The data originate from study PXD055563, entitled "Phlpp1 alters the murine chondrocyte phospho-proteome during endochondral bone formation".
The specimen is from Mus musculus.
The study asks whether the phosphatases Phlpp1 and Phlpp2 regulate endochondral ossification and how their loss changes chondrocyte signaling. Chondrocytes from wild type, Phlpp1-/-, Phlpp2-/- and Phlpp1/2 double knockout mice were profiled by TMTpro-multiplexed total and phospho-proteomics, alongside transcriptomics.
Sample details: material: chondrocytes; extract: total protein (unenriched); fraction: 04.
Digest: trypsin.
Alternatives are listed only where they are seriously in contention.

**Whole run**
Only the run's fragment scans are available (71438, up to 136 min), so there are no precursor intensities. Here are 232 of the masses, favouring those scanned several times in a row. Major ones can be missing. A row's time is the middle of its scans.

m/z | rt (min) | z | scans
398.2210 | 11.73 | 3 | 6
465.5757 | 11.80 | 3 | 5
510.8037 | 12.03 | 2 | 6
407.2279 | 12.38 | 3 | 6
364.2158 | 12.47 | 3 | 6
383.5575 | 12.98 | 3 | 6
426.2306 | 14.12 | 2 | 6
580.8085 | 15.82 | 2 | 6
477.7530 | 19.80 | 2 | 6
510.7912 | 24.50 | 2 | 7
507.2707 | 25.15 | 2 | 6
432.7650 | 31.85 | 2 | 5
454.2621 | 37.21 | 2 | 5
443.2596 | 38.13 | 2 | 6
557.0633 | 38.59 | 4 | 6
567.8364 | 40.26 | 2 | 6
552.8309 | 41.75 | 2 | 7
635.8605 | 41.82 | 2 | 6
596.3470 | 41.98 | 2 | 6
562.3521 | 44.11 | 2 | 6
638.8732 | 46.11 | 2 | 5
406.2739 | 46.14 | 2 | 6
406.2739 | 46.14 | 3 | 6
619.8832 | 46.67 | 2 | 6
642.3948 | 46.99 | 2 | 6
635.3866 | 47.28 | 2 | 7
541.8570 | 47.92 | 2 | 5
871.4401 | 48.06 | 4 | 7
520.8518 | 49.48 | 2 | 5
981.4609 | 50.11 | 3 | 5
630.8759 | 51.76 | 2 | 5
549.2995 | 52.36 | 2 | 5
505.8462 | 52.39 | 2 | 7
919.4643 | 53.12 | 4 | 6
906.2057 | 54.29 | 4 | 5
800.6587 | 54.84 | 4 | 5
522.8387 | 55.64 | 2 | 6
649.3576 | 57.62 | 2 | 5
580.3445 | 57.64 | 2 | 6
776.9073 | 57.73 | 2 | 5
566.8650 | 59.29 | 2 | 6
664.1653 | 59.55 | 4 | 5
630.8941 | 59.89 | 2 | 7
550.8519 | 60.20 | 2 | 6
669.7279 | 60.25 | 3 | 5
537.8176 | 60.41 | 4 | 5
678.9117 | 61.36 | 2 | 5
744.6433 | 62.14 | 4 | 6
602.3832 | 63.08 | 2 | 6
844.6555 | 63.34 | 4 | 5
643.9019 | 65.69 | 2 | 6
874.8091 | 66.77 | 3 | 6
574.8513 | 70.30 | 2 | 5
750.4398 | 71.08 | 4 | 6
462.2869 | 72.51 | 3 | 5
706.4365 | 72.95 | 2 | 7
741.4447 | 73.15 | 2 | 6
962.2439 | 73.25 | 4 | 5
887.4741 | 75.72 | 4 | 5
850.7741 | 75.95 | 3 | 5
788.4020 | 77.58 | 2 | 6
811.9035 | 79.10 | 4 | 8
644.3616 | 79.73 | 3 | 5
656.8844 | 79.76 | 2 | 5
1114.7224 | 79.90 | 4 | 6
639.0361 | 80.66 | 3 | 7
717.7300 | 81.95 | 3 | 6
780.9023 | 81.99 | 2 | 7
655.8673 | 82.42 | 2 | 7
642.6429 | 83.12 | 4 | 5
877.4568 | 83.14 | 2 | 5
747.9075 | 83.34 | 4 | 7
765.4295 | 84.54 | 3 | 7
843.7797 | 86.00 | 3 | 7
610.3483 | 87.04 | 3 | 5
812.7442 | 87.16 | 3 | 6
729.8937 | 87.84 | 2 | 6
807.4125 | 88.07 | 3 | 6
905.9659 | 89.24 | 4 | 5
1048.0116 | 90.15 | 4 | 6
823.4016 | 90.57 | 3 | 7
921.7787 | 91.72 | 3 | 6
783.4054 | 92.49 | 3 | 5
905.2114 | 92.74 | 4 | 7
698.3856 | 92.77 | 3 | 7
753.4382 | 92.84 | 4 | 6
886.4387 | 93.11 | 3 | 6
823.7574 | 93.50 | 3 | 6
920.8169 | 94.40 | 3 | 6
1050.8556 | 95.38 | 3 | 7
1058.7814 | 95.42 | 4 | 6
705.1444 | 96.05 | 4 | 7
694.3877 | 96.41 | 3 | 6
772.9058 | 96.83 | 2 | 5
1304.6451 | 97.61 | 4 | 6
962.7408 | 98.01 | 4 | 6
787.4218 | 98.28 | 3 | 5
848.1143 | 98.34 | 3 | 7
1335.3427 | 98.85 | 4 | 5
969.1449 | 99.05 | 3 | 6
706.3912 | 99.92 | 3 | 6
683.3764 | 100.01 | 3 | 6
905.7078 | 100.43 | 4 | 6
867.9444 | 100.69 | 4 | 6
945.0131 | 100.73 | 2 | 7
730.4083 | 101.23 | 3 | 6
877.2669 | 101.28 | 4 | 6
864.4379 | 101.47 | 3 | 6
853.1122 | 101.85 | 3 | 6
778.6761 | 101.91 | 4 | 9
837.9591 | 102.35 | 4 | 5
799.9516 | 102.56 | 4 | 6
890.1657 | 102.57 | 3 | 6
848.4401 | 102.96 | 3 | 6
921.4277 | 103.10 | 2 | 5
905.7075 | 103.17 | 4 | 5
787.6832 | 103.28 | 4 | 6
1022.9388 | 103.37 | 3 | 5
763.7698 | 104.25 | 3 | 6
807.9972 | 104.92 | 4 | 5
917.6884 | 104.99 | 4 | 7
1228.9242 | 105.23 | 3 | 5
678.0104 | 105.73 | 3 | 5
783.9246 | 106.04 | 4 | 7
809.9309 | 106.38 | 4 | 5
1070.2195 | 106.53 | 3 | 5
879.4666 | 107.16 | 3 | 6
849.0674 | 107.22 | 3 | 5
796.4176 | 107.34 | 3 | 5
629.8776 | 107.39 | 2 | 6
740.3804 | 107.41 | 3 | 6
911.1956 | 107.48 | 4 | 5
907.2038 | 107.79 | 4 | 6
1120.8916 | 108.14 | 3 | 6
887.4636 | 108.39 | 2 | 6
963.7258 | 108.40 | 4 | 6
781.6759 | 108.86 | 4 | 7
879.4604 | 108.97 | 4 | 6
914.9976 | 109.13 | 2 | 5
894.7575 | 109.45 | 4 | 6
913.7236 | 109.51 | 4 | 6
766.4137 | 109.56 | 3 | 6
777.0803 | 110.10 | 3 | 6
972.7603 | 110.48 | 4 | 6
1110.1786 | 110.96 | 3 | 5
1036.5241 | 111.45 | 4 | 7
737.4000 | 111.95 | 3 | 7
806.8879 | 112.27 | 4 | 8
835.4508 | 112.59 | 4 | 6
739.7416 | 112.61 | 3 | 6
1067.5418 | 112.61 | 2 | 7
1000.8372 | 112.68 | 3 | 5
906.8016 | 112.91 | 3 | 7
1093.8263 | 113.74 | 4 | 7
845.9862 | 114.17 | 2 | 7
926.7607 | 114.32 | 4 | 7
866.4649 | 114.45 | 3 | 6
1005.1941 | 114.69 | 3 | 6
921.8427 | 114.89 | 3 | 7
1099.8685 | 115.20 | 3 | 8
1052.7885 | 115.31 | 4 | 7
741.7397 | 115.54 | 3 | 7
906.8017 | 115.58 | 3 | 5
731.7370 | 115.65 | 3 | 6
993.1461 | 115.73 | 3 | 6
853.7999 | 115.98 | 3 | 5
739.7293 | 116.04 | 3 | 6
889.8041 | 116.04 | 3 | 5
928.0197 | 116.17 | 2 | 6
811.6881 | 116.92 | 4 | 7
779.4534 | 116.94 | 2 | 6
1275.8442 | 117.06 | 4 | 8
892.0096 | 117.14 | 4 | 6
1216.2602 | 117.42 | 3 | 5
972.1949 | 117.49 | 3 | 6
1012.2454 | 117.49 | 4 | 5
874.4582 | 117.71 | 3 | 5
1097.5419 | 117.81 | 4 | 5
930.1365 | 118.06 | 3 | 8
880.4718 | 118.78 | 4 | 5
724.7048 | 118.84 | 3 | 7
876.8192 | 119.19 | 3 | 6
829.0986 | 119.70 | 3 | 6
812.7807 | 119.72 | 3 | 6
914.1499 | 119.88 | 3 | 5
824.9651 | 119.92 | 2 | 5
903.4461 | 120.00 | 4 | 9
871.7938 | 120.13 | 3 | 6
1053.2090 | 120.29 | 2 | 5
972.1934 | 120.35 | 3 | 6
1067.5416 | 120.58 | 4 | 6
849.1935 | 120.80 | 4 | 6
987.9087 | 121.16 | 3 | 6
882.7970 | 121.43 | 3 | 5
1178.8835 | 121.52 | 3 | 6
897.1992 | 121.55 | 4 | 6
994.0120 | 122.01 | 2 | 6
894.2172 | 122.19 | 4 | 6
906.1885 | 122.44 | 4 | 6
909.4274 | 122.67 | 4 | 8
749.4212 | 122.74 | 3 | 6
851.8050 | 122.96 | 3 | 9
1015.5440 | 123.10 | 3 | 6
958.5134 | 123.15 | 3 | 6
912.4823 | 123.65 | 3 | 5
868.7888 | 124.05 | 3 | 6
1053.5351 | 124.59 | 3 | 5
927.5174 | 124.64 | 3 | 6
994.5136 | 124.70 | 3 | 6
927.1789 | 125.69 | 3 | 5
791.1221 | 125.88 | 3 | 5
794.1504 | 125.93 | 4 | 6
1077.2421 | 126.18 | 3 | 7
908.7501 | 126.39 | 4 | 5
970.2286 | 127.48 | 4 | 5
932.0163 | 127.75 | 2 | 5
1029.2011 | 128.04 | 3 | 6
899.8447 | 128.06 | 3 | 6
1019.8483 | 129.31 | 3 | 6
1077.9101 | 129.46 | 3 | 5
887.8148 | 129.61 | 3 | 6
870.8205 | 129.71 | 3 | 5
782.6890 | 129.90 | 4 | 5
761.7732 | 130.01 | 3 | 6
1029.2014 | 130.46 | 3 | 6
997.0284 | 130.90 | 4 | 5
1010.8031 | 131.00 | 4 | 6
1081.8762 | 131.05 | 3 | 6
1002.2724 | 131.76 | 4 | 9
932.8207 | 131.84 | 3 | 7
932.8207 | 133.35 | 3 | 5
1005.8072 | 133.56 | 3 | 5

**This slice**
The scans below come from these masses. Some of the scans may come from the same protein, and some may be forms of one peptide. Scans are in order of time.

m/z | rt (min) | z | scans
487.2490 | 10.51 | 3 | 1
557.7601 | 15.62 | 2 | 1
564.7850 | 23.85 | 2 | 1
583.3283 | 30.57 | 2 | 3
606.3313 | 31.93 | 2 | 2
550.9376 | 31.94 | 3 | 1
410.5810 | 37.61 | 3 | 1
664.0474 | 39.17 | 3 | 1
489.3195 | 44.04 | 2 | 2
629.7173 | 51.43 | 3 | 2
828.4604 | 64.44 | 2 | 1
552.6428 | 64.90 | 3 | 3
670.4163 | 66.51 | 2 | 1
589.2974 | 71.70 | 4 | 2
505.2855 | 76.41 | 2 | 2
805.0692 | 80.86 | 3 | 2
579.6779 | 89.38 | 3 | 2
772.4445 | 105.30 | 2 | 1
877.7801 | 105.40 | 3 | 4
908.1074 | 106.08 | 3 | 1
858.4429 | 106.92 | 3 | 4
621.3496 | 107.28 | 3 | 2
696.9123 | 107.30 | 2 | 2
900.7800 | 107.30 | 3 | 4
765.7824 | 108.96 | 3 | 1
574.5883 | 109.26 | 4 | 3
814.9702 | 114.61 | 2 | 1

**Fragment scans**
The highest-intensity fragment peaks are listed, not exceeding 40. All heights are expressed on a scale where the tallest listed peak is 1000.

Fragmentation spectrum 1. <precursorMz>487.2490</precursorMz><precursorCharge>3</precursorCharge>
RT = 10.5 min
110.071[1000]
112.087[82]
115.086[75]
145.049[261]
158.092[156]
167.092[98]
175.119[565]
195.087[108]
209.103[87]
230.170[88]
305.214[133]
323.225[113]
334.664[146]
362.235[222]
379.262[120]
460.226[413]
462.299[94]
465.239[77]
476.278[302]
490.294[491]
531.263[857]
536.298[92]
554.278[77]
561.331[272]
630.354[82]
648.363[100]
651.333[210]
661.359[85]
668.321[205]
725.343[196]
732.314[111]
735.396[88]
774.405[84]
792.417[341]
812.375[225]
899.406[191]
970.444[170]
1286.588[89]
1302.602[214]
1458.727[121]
ID: [TMTpro]-GQASSGHAGNNR
Match confidence: 0.99
Source protein: Rac GTPase-activating protein 1 (Racgap1, Q9WVM1)
Peak identities: immonium H 110.071, immonium R-NH3 112.087, y1-NH3 158.092, int(GH-CO) 167.092, y1 175.119, int(GH) 195.087, int(HA) 209.103, whole tag 305.214, y6^2 334.664, b1 362.235, y4 460.226, a2 462.299, b7^2 465.239, b2 490.294, y5 531.263, b3 561.331, b4-H2O 630.354, b4 648.363, y6 668.321, y7 725.343, b5 735.396, b6-H2O 774.405, b6 792.417, y8 812.375, y9 899.406, y10 970.444

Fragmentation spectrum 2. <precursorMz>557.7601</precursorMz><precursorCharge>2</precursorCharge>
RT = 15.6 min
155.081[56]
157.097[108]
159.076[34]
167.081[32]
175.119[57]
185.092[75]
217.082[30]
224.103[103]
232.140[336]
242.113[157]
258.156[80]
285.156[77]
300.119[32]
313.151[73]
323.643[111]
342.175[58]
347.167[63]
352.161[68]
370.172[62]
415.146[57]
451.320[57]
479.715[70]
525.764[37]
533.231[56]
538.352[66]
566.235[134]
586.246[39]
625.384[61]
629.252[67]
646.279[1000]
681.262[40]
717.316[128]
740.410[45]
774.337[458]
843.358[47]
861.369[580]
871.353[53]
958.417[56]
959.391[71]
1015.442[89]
ID: [TMTpro]-EN[Deamidated]SSC[Carbamidomethyl]GR
Match confidence: 0.70
Alternative assignments: none of these [0.30]
Source protein: AP-3 complex subunit mu-1 (Ap3m1, Q9JKC8), if the peptide is right
Peak identities: y1 175.119, y2 232.140, y5 566.235, y6 681.262

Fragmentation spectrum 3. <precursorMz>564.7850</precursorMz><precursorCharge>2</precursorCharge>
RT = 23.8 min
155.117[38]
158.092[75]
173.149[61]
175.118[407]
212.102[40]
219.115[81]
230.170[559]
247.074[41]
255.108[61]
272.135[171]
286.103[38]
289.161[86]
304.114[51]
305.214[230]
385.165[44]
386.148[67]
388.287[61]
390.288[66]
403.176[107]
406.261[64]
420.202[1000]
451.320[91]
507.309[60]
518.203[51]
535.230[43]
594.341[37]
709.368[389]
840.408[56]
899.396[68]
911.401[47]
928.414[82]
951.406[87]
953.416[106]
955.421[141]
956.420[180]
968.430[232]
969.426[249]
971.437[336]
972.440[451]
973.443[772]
ID: [TMTpro]-TTSDMNR
Match confidence: 0.99
Source protein: RNA-binding protein NOB1 (Nob1, Q8BW10)
Peak identities: y1-NH3 158.092, y1 175.118, y2-NH3 272.135, int(TSD-H2O) 286.103, y2 289.161, int(TSD) 304.114, whole tag 305.214, y3-NH3 403.176, b1 406.261, y3 420.202, b2 507.309, y4-NH3 518.203, y4 535.230, b3 594.341, b4 709.368, b5 840.408

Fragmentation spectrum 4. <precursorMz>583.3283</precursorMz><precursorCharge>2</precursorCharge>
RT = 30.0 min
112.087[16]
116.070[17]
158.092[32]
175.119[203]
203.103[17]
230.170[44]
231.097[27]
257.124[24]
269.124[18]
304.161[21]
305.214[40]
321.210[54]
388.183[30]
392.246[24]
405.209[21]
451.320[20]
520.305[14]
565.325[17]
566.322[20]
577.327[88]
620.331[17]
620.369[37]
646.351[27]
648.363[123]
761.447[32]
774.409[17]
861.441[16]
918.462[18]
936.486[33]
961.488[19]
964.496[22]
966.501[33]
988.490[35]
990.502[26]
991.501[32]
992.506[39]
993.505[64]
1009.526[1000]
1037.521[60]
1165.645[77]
ID: [TMTpro]-SQGAITER
Match confidence: 0.99
Source protein: Receptor expression-enhancing protein 3 (Reep3, Q99KK1)
Peak identities: immonium R-NH3 112.087, y1-NH3 158.092, y1 175.119, int(QGA) 257.124, y2 304.161, whole tag 305.214, y3-NH3 388.183, b1 392.246, y3 405.209, b2 520.305, b3 577.327, a4 620.369, y6 646.351, b4 648.363, b5 761.447, y7 774.409, parent 1165.645

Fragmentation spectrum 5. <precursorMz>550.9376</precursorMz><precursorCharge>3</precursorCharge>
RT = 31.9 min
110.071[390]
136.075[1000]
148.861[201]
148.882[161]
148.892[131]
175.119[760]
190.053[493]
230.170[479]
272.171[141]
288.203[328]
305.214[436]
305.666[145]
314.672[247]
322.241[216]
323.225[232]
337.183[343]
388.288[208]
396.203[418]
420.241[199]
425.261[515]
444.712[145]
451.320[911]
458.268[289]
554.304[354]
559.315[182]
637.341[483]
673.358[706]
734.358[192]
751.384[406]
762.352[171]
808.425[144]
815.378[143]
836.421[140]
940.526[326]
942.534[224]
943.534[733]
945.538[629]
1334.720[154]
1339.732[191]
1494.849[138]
ID: [TMTpro]-H[Oxidation]TNYNM[Oxidation]EHIR
Match confidence: 0.90
Source protein: Alpha-actinin-1 (Actn1, Q7TPR4)
Peak identities: immonium H 110.071, immonium Y 136.075, y1 175.119, y2 288.203, whole tag 305.214, b3^2 337.183, y3 425.261, b1 458.268, y4 554.304, b2 559.315, y5-CH4SO 637.341, b3 673.358, y6-CH4SO 751.384, a4 808.425, y6 815.378, b4 836.421

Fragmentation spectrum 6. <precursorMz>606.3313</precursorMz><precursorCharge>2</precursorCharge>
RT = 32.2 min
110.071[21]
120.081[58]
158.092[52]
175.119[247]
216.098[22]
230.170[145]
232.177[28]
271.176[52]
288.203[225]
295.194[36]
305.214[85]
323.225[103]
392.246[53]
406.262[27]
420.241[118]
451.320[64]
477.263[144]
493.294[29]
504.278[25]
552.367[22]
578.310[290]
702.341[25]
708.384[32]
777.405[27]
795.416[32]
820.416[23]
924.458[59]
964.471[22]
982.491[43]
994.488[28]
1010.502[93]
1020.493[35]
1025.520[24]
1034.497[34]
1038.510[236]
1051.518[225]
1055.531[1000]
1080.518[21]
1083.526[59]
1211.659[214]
ID: [TMTpro]-STNTSELR
Match confidence: 0.99
Source protein: Transcription factor RelB (Relb, Q04863)
Peak identities: y1-NH3 158.092, y1 175.119, y2-NH3 271.176, y2 288.203, whole tag 305.214, b1 392.246, b2 493.294, y4 504.278, y6-NH3 702.341, b4 708.384, b5-H2O 777.405, b5 795.416, y7 820.416, b6 924.458, parent 1211.659

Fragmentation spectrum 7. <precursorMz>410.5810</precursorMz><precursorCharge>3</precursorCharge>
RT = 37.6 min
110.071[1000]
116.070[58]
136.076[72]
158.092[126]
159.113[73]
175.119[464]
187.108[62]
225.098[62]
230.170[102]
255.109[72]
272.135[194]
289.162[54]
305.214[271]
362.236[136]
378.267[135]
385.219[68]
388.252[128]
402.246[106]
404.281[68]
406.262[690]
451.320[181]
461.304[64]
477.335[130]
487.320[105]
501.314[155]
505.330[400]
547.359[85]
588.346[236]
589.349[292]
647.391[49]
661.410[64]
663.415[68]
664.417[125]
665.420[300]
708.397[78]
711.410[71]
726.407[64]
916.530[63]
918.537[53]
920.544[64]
ID: [TMTpro]-TVHSVLNR
Match confidence: 0.85
Alternative assignments: [TMTpro]-TVHSVINR [0.15]
Source protein: Polypeptide N-acetylgalactosaminyltransferase 10 (Galnt10, Q6P9S7) (or a close relative)
Peak identities (best match): immonium H 110.071, y1-NH3 158.092, int(SV-CO) 159.113, y1 175.119, int(SV) 187.108, int(HS) 225.098, y2-NH3 272.135, y2 289.162, whole tag 305.214, a1 378.267, y3-NH3 385.219, y3 402.246, b1 406.262, a2 477.335, b2-H2O 487.320, y4 501.314, b2 505.330, y5 588.346, b4-H2O 711.410

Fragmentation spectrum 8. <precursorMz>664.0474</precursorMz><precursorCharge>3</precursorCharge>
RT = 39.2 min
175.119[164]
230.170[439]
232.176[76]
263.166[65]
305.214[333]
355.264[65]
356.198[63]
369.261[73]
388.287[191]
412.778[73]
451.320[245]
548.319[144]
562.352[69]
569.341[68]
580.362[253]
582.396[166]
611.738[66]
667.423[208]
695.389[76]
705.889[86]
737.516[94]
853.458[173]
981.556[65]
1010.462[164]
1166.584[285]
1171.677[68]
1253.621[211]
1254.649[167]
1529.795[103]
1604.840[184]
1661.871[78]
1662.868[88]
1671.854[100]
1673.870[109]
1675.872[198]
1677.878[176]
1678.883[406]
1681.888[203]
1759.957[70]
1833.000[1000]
ID: [TMTpro]-K[TMTpro]SPSEGTDEK[TMTpro]
Match confidence: 0.99
Source protein: PH and SEC7 domain-containing protein 3 (Psd3, Q2PFD7)
Peak identities: whole tag 305.214, b1^2 369.261, b2^2 412.778, y1 451.320, y2-H2O 562.352, b5^2 569.341, y2 580.362, y3 695.389, b8^2 705.889, b1 737.516, y5 853.458, y8 1166.584, y9 1253.621

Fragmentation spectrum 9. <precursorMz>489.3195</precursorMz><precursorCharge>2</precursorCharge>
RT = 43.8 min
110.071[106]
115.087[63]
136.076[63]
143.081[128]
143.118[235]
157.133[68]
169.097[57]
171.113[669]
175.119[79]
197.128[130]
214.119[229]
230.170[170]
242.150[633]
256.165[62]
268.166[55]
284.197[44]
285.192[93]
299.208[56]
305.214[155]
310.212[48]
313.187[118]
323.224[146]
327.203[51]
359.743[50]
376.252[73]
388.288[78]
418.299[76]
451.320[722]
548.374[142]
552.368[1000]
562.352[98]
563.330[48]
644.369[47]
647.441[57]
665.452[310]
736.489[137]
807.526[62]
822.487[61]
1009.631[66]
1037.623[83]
ID: VAAALTK[TMTpro]
Match confidence: 0.95
Source protein: glyceraldehyde-3-phosphate dehydrogenase (phosphorylating) (Gapdhs, S4R2L8)
Peak identities: int(AA-CO) 115.087, int(AA) 143.081, a2 143.118, b2 171.113, int(AAA) 214.119, b3 242.150, int(AAL) 256.165, a4 285.192, whole tag 305.214, b4 313.187, int(AAAL) 327.203, y4-H2O^2 359.743, y1 451.320, y2 552.368, y3-H2O 647.441, y3 665.452, y4 736.489, y5 807.526

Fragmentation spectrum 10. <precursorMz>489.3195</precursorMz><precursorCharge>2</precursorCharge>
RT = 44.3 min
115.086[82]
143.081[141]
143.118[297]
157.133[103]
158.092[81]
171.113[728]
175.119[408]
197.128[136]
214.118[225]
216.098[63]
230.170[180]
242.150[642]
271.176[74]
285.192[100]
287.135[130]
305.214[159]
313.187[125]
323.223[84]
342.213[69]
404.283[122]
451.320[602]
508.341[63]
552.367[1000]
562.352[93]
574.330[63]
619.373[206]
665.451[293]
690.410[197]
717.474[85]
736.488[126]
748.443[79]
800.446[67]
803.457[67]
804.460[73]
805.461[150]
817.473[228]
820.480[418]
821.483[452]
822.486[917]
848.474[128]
Same precursor as scan 9. The peaks in common include that scan's b2, b3, b4, y1, y2, y3 and y4.
ID: VAAALTK[TMTpro]
Match confidence: 0.95
Source protein: glyceraldehyde-3-phosphate dehydrogenase (phosphorylating) (Gapdhs, S4R2L8)
Peak identities: int(AA-CO) 115.086, int(AA) 143.081, a2 143.118, b2 171.113, int(AAA) 214.118, b3 242.150, a4 285.192, whole tag 305.214, b4 313.187, y1 451.320, y2 552.367, y3 665.451, y4 736.488

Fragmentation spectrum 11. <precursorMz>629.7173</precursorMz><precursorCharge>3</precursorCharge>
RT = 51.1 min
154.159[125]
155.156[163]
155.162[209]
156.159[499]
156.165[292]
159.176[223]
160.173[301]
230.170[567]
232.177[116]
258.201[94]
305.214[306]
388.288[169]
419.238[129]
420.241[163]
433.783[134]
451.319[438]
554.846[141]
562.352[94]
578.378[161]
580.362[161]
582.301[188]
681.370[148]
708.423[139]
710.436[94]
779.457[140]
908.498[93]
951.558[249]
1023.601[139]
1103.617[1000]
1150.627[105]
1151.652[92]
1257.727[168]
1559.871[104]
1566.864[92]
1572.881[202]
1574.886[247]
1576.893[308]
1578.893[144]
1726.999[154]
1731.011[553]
ID: [TMTpro]-K[TMTpro]ELEAQEK[TMTpro]
Match confidence: 0.99
Source protein: Pescadillo homolog (Pes1, Q9EQ61)
Peak identities: whole tag 305.214, b2^2 433.783, y1 451.319, b4^2 554.846, y2-H2O 562.352, y2 580.362, y3 708.423, y4 779.457, y5 908.498, y7 1150.627

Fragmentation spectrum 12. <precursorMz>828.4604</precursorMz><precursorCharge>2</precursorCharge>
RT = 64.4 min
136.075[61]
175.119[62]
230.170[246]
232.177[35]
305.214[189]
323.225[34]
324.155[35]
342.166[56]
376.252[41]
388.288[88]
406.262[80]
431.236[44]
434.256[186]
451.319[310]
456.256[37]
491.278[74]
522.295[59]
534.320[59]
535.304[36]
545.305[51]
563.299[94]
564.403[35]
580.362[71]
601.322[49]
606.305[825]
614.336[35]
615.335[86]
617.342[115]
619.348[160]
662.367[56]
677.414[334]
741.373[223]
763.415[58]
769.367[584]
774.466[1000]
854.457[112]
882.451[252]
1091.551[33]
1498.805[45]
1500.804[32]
ID: [TMTpro]-EGDYIPPEK[TMTpro]
Match confidence: 0.99
Source protein: Pescadillo homolog (Pes1, Q9EQ61)
Peak identities: immonium Y 136.075, whole tag 305.214, int(PPE) 324.155, a1 406.262, b1 434.256, y1 451.319, b2 491.278, y2 580.362, b3 606.305, y3 677.414, a4 741.373, b4 769.367, y4 774.466, a5 854.457, b5 882.451

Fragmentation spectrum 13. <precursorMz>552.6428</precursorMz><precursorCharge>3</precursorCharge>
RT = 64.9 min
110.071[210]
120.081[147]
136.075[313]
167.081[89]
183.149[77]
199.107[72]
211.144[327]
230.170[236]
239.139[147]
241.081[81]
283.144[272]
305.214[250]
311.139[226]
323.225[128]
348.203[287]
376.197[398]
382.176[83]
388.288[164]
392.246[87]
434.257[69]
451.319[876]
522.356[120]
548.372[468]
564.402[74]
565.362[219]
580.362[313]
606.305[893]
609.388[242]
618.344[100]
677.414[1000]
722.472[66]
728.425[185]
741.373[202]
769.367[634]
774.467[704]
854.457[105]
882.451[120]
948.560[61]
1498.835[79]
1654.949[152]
Same neutral mass as scan 12, in a different charge state and at about the same time. Shared peaks include that scan's b1, b3, b4, b5, y1, y2, y3 and y4.
ID: [TMTpro]-EGDYIPPEK[TMTpro]
Match confidence: 0.99
Source protein: Pescadillo homolog (Pes1, Q9EQ61)
Peak identities: immonium Y 136.075, int(IP-CO) 183.149, int(IP) 211.144, whole tag 305.214, b1 434.257, y1 451.319, y2 580.362, b3 606.305, y3 677.414, a4 741.373, b4 769.367, y4 774.467, a5 854.457, b5 882.451

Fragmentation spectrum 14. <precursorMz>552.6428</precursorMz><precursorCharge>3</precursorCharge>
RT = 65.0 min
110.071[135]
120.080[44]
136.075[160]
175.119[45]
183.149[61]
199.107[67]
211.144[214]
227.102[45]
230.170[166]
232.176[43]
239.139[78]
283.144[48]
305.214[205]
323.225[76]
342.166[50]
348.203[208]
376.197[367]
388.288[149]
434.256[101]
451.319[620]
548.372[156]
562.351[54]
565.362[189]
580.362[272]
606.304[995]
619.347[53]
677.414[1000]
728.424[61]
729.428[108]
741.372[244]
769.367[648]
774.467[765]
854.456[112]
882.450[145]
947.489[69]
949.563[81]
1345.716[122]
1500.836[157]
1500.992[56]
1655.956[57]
Same precursor as scan 13 and at about the same time. Recurring here: that scan's b1, b3, b4, b5, y1, y2, y3 and y4.
ID: [TMTpro]-EGDYIPPEK[TMTpro]
Match confidence: 0.99
Source protein: Pescadillo homolog (Pes1, Q9EQ61)
Peak identities: immonium Y 136.075, int(IP-CO) 183.149, int(PE-CO) 199.107, int(IP) 211.144, int(PE) 227.102, whole tag 305.214, b1 434.256, y1 451.319, y2-H2O 562.351, y2 580.362, b3 606.304, y3 677.414, a4 741.372, b4 769.367, y4 774.467, a5 854.456, b5 882.450

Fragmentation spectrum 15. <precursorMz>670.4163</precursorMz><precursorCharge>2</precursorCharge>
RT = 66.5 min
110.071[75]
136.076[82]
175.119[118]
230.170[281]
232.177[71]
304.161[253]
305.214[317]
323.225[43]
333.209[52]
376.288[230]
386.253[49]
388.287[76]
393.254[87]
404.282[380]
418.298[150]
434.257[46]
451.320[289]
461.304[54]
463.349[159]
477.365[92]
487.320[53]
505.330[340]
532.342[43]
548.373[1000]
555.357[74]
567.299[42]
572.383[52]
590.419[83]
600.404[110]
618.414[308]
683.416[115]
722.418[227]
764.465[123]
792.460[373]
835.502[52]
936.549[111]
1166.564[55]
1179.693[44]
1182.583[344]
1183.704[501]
ID: unknown

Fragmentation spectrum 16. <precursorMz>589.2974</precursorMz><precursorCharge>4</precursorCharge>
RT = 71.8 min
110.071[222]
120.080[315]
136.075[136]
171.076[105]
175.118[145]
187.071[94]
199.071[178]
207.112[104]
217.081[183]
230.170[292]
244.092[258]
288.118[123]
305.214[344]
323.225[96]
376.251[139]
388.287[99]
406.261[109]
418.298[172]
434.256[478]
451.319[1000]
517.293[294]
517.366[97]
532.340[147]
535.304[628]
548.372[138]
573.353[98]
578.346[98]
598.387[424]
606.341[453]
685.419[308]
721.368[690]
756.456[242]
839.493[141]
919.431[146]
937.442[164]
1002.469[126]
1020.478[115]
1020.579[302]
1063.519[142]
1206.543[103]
ID: [TMTpro]-ETADTDTADQVM[Oxidation]ASFK[TMTpro]
Match confidence: 0.99
Source protein: Alpha-actinin-1 (Actn1, Q7TPR4)
Peak identities: immonium F 120.080, int(AD) 187.071, int(DT-H2O) 199.071, int(DT) 217.081, int(DQ) 244.092, int(TAD) 288.118, whole tag 305.214, a1 406.261, b1 434.256, y1 451.319, b2-H2O 517.293, b2 535.304, a3 578.346, y2 598.387, b3 606.341, y3 685.419, b4 721.368, y4 756.456, y5-CH4SO 839.493, b6-H2O 919.431, b6 937.442, b7-H2O 1020.478, b9-H2O 1206.543

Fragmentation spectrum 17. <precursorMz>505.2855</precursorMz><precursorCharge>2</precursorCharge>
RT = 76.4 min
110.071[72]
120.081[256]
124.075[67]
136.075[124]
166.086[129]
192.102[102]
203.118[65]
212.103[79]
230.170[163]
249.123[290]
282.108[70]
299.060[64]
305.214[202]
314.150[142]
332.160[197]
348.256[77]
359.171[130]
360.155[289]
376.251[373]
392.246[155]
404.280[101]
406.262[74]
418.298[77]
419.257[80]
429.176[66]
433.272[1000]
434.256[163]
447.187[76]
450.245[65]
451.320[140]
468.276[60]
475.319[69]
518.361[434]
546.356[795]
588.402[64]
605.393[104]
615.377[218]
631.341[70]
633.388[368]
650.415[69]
ID: no peptide assigned

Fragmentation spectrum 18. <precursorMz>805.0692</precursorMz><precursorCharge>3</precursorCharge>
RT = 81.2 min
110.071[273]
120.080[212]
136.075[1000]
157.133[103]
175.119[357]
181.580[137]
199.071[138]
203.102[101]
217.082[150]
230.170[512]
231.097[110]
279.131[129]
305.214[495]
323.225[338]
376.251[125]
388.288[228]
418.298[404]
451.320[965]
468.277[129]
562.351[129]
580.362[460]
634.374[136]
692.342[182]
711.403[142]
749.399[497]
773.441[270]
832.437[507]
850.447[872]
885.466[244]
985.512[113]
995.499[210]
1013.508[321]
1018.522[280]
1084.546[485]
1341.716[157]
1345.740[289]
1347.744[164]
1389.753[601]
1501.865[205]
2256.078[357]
ID: [TMTpro]-ISEDTYALDSESSMEK[TMTpro]
Match confidence: 0.99
Source protein: Pescadillo homolog (Pes1, Q9EQ61)
Peak identities: immonium Y 136.075, int(SE-H2O) 199.071, int(SE) 217.082, whole tag 305.214, b1 418.298, y1 451.320, y2-H2O 562.351, y2 580.362, b3 634.374, y3 711.403, b4 749.399, b5-H2O 832.437, b5 850.447, y5 885.466, a6 985.512, b6-H2O 995.499, b6 1013.508, b7 1084.546

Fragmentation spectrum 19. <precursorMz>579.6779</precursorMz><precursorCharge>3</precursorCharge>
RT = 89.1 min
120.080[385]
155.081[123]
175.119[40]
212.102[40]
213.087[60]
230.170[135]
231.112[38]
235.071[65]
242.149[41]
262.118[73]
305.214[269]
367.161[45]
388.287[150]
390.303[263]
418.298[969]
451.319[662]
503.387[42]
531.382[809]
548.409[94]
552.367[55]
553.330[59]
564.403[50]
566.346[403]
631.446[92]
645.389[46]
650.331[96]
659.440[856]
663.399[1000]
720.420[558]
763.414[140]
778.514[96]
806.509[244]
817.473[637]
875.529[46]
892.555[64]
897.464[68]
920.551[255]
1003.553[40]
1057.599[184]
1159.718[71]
ID: [TMTpro]-IIQFNPGPDK[TMTpro]
Match confidence: 0.99
Source protein: Glucosamine-6-phosphate deaminase 1 (Gnpda1, O88958)
Peak identities: immonium F 120.080, int(PG) 155.081, int(NP) 212.102, int(PD) 213.087, int(IQ) 242.149, int(FN) 262.118, whole tag 305.214, int(PGPD) 367.161, a1 390.303, b1 418.298, y1 451.319, a2 503.387, b2 531.382, y2 566.346, a3 631.446, y3-H2O 645.389, b3 659.440, y3 663.399, y4 720.420, a4 778.514, b4 806.509, y5 817.473, a5 892.555, b5 920.551, b7-NH3 1057.599

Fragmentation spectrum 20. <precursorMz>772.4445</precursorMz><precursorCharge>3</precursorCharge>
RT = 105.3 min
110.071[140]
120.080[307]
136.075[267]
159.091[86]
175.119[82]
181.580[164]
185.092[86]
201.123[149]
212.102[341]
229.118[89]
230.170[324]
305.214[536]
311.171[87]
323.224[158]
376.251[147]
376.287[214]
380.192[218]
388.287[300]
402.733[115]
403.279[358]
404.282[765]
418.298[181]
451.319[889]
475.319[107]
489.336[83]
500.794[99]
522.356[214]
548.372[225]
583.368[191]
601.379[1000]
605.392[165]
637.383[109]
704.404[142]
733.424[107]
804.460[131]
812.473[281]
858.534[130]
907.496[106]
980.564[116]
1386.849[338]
ID: [TMTpro]-VPTMALTVGVGTVM[Oxidation]DAK[TMTpro] selected as M+1
Match confidence: 0.75
Alternative assignments: none of these [0.25]
Source protein: Glucosamine-6-phosphate deaminase 1 (Gnpda1, O88958), if the peptide is right
Peak identities: whole tag 305.214, a1 376.287, b1 404.282, y1 451.319, y2 522.356, y3 637.383, b4 733.424, b5 804.460, y15^2 907.496

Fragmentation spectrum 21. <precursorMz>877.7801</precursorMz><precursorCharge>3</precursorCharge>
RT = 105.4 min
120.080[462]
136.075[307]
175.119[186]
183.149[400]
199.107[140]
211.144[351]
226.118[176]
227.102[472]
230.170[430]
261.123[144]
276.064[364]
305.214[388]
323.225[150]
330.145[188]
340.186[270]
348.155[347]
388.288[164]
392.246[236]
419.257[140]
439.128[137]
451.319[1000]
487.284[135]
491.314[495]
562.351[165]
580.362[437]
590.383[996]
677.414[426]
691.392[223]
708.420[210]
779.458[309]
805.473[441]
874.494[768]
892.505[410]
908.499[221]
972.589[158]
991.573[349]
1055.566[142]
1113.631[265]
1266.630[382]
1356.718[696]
ID: [TMTpro]-SVVSQSVC[Carbamidomethyl]DYFFEAQEK[TMTpro]
Match confidence: 0.99
Source protein: AP-3 complex subunit mu-1 (Ap3m1, Q9JKC8)
Peak identities: immonium F 120.080, immonium Y 136.075, int(C[Carbamidomethyl]D) 276.064, whole tag 305.214, int(FEA-H2O) 330.145, int(FEA) 348.155, b1 392.246, int(C[Carbamidomethyl]DY) 439.128, y1 451.319, b2 491.314, y2-H2O 562.351, y2 580.362, b3 590.383, b4 677.414, y3-NH3 691.392, y3 708.420, y4 779.458, b5 805.473, b6-H2O 874.494, b6 892.505, y5 908.499, b7 991.573, y6 1055.566, b9 1266.630

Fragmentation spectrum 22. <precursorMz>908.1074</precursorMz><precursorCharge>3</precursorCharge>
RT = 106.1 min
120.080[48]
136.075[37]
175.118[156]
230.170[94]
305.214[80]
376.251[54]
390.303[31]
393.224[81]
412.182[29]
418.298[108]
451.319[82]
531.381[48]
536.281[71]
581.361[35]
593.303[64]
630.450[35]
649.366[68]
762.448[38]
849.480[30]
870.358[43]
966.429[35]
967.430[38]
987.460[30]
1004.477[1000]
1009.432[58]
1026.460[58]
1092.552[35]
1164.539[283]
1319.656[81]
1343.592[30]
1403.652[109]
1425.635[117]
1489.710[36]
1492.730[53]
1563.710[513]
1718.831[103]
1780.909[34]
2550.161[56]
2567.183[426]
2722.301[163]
ID: [TMTpro]-AC[Carbamidomethyl]LISLGYDIGNDPQGEAEFAR and a sodium ion in place of a proton (+21.982 Da), position not fixed by the fragments
Match confidence: 0.40
Alternative assignments: none of these [0.60]
Source protein: Alpha-actinin-1 (Actn1, Q7TPR4), if the peptide is right
Peak identities: immonium F 120.080, immonium Y 136.075, y1 175.118, whole tag 305.214, b1 376.251, y3 393.224, int(PQGE) 412.182, b2 536.281, y5 593.303, b3 649.366, b4 762.448, b5 849.480, y9-NH3 987.460, y9 1004.477, b9 1319.656, y13 1403.652, b13 1718.831, parent 2722.301

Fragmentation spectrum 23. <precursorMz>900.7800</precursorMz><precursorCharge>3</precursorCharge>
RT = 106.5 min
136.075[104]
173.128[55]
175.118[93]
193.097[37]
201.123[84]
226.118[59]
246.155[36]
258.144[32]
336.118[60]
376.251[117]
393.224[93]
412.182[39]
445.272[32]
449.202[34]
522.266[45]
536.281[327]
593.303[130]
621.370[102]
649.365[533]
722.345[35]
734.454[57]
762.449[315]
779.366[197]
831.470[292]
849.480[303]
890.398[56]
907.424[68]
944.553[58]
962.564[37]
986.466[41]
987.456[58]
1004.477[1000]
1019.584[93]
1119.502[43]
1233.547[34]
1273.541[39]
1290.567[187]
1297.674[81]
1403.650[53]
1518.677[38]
ID: [TMTpro]-AC[Carbamidomethyl]LISLGYDIGNDPQGEAEFAR
Match confidence: 0.99
Source protein: Alpha-actinin-1 (Actn1, Q7TPR4)
Peak identities: immonium Y 136.075, int(IS-CO) 173.128, y1 175.118, int(IS) 201.123, int(PQ) 226.118, y2 246.155, int(SLG) 258.144, int(GYD) 336.118, b1 376.251, y3 393.224, int(PQGE) 412.182, int(LGYD) 449.202, y4 522.266, b2 536.281, y5 593.303, a3 621.370, b3 649.365, y6 722.345, a4 734.454, b4 762.449, y7 779.366, b5-H2O 831.470, b5 849.480, y8-NH3 890.398, y8 907.424, b6-H2O 944.553, b6 962.564, y9-H2O 986.466, y9-NH3 987.456, y9 1004.477, b7 1019.584, y10 1119.502, y11 1233.547, y12-NH3 1273.541, y12 1290.567, b9 1297.674, y13 1403.650, y14 1518.677

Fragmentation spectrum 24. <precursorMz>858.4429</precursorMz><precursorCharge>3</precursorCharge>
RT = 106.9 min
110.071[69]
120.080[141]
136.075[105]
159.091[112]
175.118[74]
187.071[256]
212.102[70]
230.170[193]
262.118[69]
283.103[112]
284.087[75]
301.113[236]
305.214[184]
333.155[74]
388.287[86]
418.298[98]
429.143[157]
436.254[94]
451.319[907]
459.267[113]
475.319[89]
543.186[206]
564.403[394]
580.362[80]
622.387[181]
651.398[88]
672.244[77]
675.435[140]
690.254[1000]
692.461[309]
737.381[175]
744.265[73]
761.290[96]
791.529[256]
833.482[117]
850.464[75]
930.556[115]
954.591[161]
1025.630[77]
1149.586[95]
ID: [TMTpro]-MVSDINNAWGC[Carbamidomethyl]LEQAEK[TMTpro]
Match confidence: 0.80
Alternative assignments: none of these [0.20]
Source protein: Alpha-actinin-1 (Actn1, Q7TPR4), if the peptide is right
Peak identities: immonium W 159.091, whole tag 305.214, b1 436.254, y1 451.319, y2 580.362, y3 651.398, b4 737.381, b5 850.464, b8 1149.586

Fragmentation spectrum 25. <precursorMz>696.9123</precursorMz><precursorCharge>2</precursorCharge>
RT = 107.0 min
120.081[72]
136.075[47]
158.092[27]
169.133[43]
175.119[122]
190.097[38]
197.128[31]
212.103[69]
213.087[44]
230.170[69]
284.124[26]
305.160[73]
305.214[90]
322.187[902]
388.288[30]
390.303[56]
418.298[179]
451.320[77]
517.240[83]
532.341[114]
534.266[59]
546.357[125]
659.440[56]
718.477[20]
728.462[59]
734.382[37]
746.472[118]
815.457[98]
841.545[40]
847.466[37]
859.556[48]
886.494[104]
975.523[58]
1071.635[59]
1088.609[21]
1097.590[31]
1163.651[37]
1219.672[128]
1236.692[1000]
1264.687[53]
ID: [TMTpro]-LQLSLPDFR
Match confidence: 0.99
Source protein: Pescadillo homolog (Pes1, Q9EQ61)
Peak identities: immonium F 120.081, y1-NH3 158.092, y1 175.119, int(PD) 213.087, y2-NH3 305.160, whole tag 305.214, y2 322.187, a1 390.303, b1 418.298, y4-NH3 517.240, y4 534.266, b2 546.357, b3 659.440, a4 718.477, b4-H2O 728.462, y6 734.382, b4 746.472, b5-H2O 841.545, y7 847.466, b5 859.556, y8 975.523, b7 1071.635

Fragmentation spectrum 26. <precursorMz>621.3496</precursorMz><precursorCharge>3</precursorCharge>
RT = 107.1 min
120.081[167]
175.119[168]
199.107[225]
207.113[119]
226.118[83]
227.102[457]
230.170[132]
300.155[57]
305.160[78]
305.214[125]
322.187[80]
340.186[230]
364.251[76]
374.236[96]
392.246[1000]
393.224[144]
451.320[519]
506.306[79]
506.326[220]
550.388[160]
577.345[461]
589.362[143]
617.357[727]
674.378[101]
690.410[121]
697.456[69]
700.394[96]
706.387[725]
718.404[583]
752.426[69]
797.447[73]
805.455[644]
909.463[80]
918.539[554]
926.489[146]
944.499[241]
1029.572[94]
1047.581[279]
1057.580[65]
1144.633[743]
ID: [TMTpro]-SPQTPELVEALAFR
Match confidence: 0.99
Source protein: Constitutive coactivator of PPAR-gamma-like protein 1 (FAM120A, Q6A0A9)
Peak identities: immonium F 120.081, y1 175.119, int(TP) 199.107, int(PQ) 226.118, int(PE) 227.102, int(VEA) 300.155, y2-NH3 305.160, whole tag 305.214, y2 322.187, int(PEL) 340.186, a1 364.251, b1 392.246, y3 393.224, y4 506.306, y5 577.345, a3 589.362, b3 617.357, a4 690.410, b4-H2O 700.394, y6 706.387, b4 718.404, b5-H2O 797.447, y7 805.455, y8 918.539, b6-H2O 926.489, b6 944.499, y9-H2O 1029.572, y9 1047.581, b7 1057.580, y10 1144.633

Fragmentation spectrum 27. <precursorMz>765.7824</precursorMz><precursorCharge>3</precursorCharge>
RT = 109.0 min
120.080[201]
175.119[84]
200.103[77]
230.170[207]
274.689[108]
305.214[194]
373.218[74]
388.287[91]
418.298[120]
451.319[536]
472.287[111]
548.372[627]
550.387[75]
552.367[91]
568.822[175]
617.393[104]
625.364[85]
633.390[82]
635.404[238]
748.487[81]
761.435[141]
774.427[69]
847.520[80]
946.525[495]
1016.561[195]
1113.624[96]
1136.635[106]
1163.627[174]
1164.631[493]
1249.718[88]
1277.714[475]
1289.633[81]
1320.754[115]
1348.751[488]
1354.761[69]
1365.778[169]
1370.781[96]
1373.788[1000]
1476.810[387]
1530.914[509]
ID: [TMTpro]-RQELDAFLAQALSPK[TMTpro]
Match confidence: 0.99
Source protein: Constitutive coactivator of PPAR-gamma-like protein 1 (FAM120A, Q6A0A9)
Peak identities: immonium F 120.080, int(AQ) 200.103, y2^2 274.689, whole tag 305.214, y1 451.319, y2 548.372, y3-H2O 617.393, y3 635.404, y4 748.487, b11^2 774.427, b5 946.525, a7 1136.635, b7 1164.631, a8 1249.718, b8 1277.714, a9 1320.754, b9 1348.751, b10 1476.810

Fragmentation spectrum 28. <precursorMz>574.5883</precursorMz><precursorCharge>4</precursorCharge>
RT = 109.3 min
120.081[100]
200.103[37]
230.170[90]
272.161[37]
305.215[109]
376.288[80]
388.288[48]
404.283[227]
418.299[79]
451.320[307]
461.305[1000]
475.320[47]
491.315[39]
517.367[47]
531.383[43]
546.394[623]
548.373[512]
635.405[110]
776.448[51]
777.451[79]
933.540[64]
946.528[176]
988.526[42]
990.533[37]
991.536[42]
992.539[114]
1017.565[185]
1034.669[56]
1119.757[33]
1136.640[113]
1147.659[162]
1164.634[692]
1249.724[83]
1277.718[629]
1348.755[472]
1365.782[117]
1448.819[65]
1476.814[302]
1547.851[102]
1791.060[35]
The same neutral mass as scan 27, at another charge and at about the same time. Recurring here: scan 27's b5, b7, b8, b9, b10, y1, y2 and y3.
ID: [TMTpro]-RQELDAFLAQALSPK[TMTpro]
Match confidence: 0.99
Source protein: Constitutive coactivator of PPAR-gamma-like protein 1 (FAM120A, Q6A0A9)
Peak identities: immonium F 120.081, int(AQ) 200.103, int(ALS) 272.161, whole tag 305.215, y1 451.320, y2 548.373, y3 635.405, b5 946.528, b6 1017.565, a7 1136.640, b7 1164.634, a8 1249.724, b8 1277.718, b9 1348.755, a10 1448.819, b10 1476.814, b11 1547.851

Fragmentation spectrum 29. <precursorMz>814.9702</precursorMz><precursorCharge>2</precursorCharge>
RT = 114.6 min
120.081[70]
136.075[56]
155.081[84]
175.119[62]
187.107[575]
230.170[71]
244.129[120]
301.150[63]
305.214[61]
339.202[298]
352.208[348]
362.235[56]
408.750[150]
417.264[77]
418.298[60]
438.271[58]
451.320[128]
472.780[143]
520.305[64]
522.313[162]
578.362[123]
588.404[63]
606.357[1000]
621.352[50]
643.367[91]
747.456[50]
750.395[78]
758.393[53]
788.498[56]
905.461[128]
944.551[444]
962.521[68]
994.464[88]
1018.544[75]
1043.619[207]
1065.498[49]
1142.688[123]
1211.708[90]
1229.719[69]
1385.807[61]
ID: [TMTpro]-GPFPLQVVSVGGPA
Match confidence: 0.99
Source protein: Constitutive coactivator of PPAR-gamma-like protein 1 (FAM120A, Q6A0A9)
Peak identities: immonium F 120.081, int(GP) 155.081, y2 187.107, y3 244.129, y4 301.150, whole tag 305.214, int(PLQ) 339.202, b1 362.235, int(PLQV) 438.271, a3 578.362, b3 606.357, b6 944.551, b7 1043.619, b8 1142.688, b9-H2O 1211.708, b9 1229.719, b11 1385.807

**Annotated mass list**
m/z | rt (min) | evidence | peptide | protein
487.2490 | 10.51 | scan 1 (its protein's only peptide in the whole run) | [TMTpro]-GQASSGHAGNNR | Racgap1 (rests on one peptide)
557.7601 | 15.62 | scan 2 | [TMTpro]-EN[Deamidated]SSC[Carbamidomethyl]GR (uncertain) | Ap3m1, if the peptide is right
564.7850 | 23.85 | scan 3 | [TMTpro]-TTSDMNR | Nob1
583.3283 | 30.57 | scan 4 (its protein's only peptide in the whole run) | [TMTpro]-SQGAITER | Reep3 (rests on one peptide)
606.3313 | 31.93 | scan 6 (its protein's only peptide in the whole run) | [TMTpro]-STNTSELR | Relb (rests on one peptide)
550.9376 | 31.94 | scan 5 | [TMTpro]-H[Oxidation]TNYNM[Oxidation]EHIR | Actn1
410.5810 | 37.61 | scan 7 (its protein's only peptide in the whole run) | [TMTpro]-TVHSVLNR | Galnt10 (or a close relative) (rests on one peptide)
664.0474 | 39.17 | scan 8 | [TMTpro]-K[TMTpro]SPSEGTDEK[TMTpro] | Psd3
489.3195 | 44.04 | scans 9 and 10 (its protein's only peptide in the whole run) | VAAALTK[TMTpro] | Gapdhs (rests on one peptide)
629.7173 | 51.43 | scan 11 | [TMTpro]-K[TMTpro]ELEAQEK[TMTpro] | Pes1
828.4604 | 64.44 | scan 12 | [TMTpro]-EGDYIPPEK[TMTpro] | Pes1
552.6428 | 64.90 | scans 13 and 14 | [TMTpro]-EGDYIPPEK[TMTpro] | Pes1
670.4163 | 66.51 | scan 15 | no label | -
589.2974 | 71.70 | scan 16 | [TMTpro]-ETADTDTADQVM[Oxidation]ASFK[TMTpro] | Actn1
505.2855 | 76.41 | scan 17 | no label | -
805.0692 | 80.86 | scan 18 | [TMTpro]-ISEDTYALDSESSMEK[TMTpro] | Pes1
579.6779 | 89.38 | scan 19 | [TMTpro]-IIQFNPGPDK[TMTpro] | Gnpda1
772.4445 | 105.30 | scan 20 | [TMTpro]-VPTMALTVGVGTVM[Oxidation]DAK[TMTpro] selected as M+1 (uncertain) | Gnpda1, if the peptide is right
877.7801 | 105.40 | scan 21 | [TMTpro]-SVVSQSVC[Carbamidomethyl]DYFFEAQEK[TMTpro] | Ap3m1
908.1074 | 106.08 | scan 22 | [TMTpro]-AC[Carbamidomethyl]LISLGYDIGNDPQGEAEFAR + a sodium ion in place of a proton (+21.982 Da) (site open) (only a guess) | Actn1, if the peptide is right
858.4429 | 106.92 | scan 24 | [TMTpro]-MVSDINNAWGC[Carbamidomethyl]LEQAEK[TMTpro] (uncertain) | Actn1, if the peptide is right
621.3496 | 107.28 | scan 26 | [TMTpro]-SPQTPELVEALAFR | FAM120A
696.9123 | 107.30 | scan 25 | [TMTpro]-LQLSLPDFR | Pes1
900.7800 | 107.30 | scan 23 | [TMTpro]-AC[Carbamidomethyl]LISLGYDIGNDPQGEAEFAR | Actn1
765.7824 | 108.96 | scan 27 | [TMTpro]-RQELDAFLAQALSPK[TMTpro] | FAM120A
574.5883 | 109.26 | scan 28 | [TMTpro]-RQELDAFLAQALSPK[TMTpro] | FAM120A
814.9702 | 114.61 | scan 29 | [TMTpro]-GPFPLQVVSVGGPA | FAM120A

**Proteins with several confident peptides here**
- Scans 5, 16 and 23: 3 peptides of Alpha-actinin-1 (Actn1, Q7TPR4). These scans cover residues 705-714, 773-794 and 819-834 of its 892 residues. Scans 22 and 24 may belong here too.
- Scans 11, 12, 13, 14, 18 and 25: 4 peptides of Pescadillo homolog (Pes1, Q9EQ61). These scans cover residues 27-35, 260-275, 314-321 and 430-438 of its 584 residues.
- Scans 26, 27, 28 and 29: 3 peptides of Constitutive coactivator of PPAR-gamma-like protein 1 (FAM120A, Q6A0A9). These scans cover residues 650-663, 731-745 and 966-979 of its 1112 residues.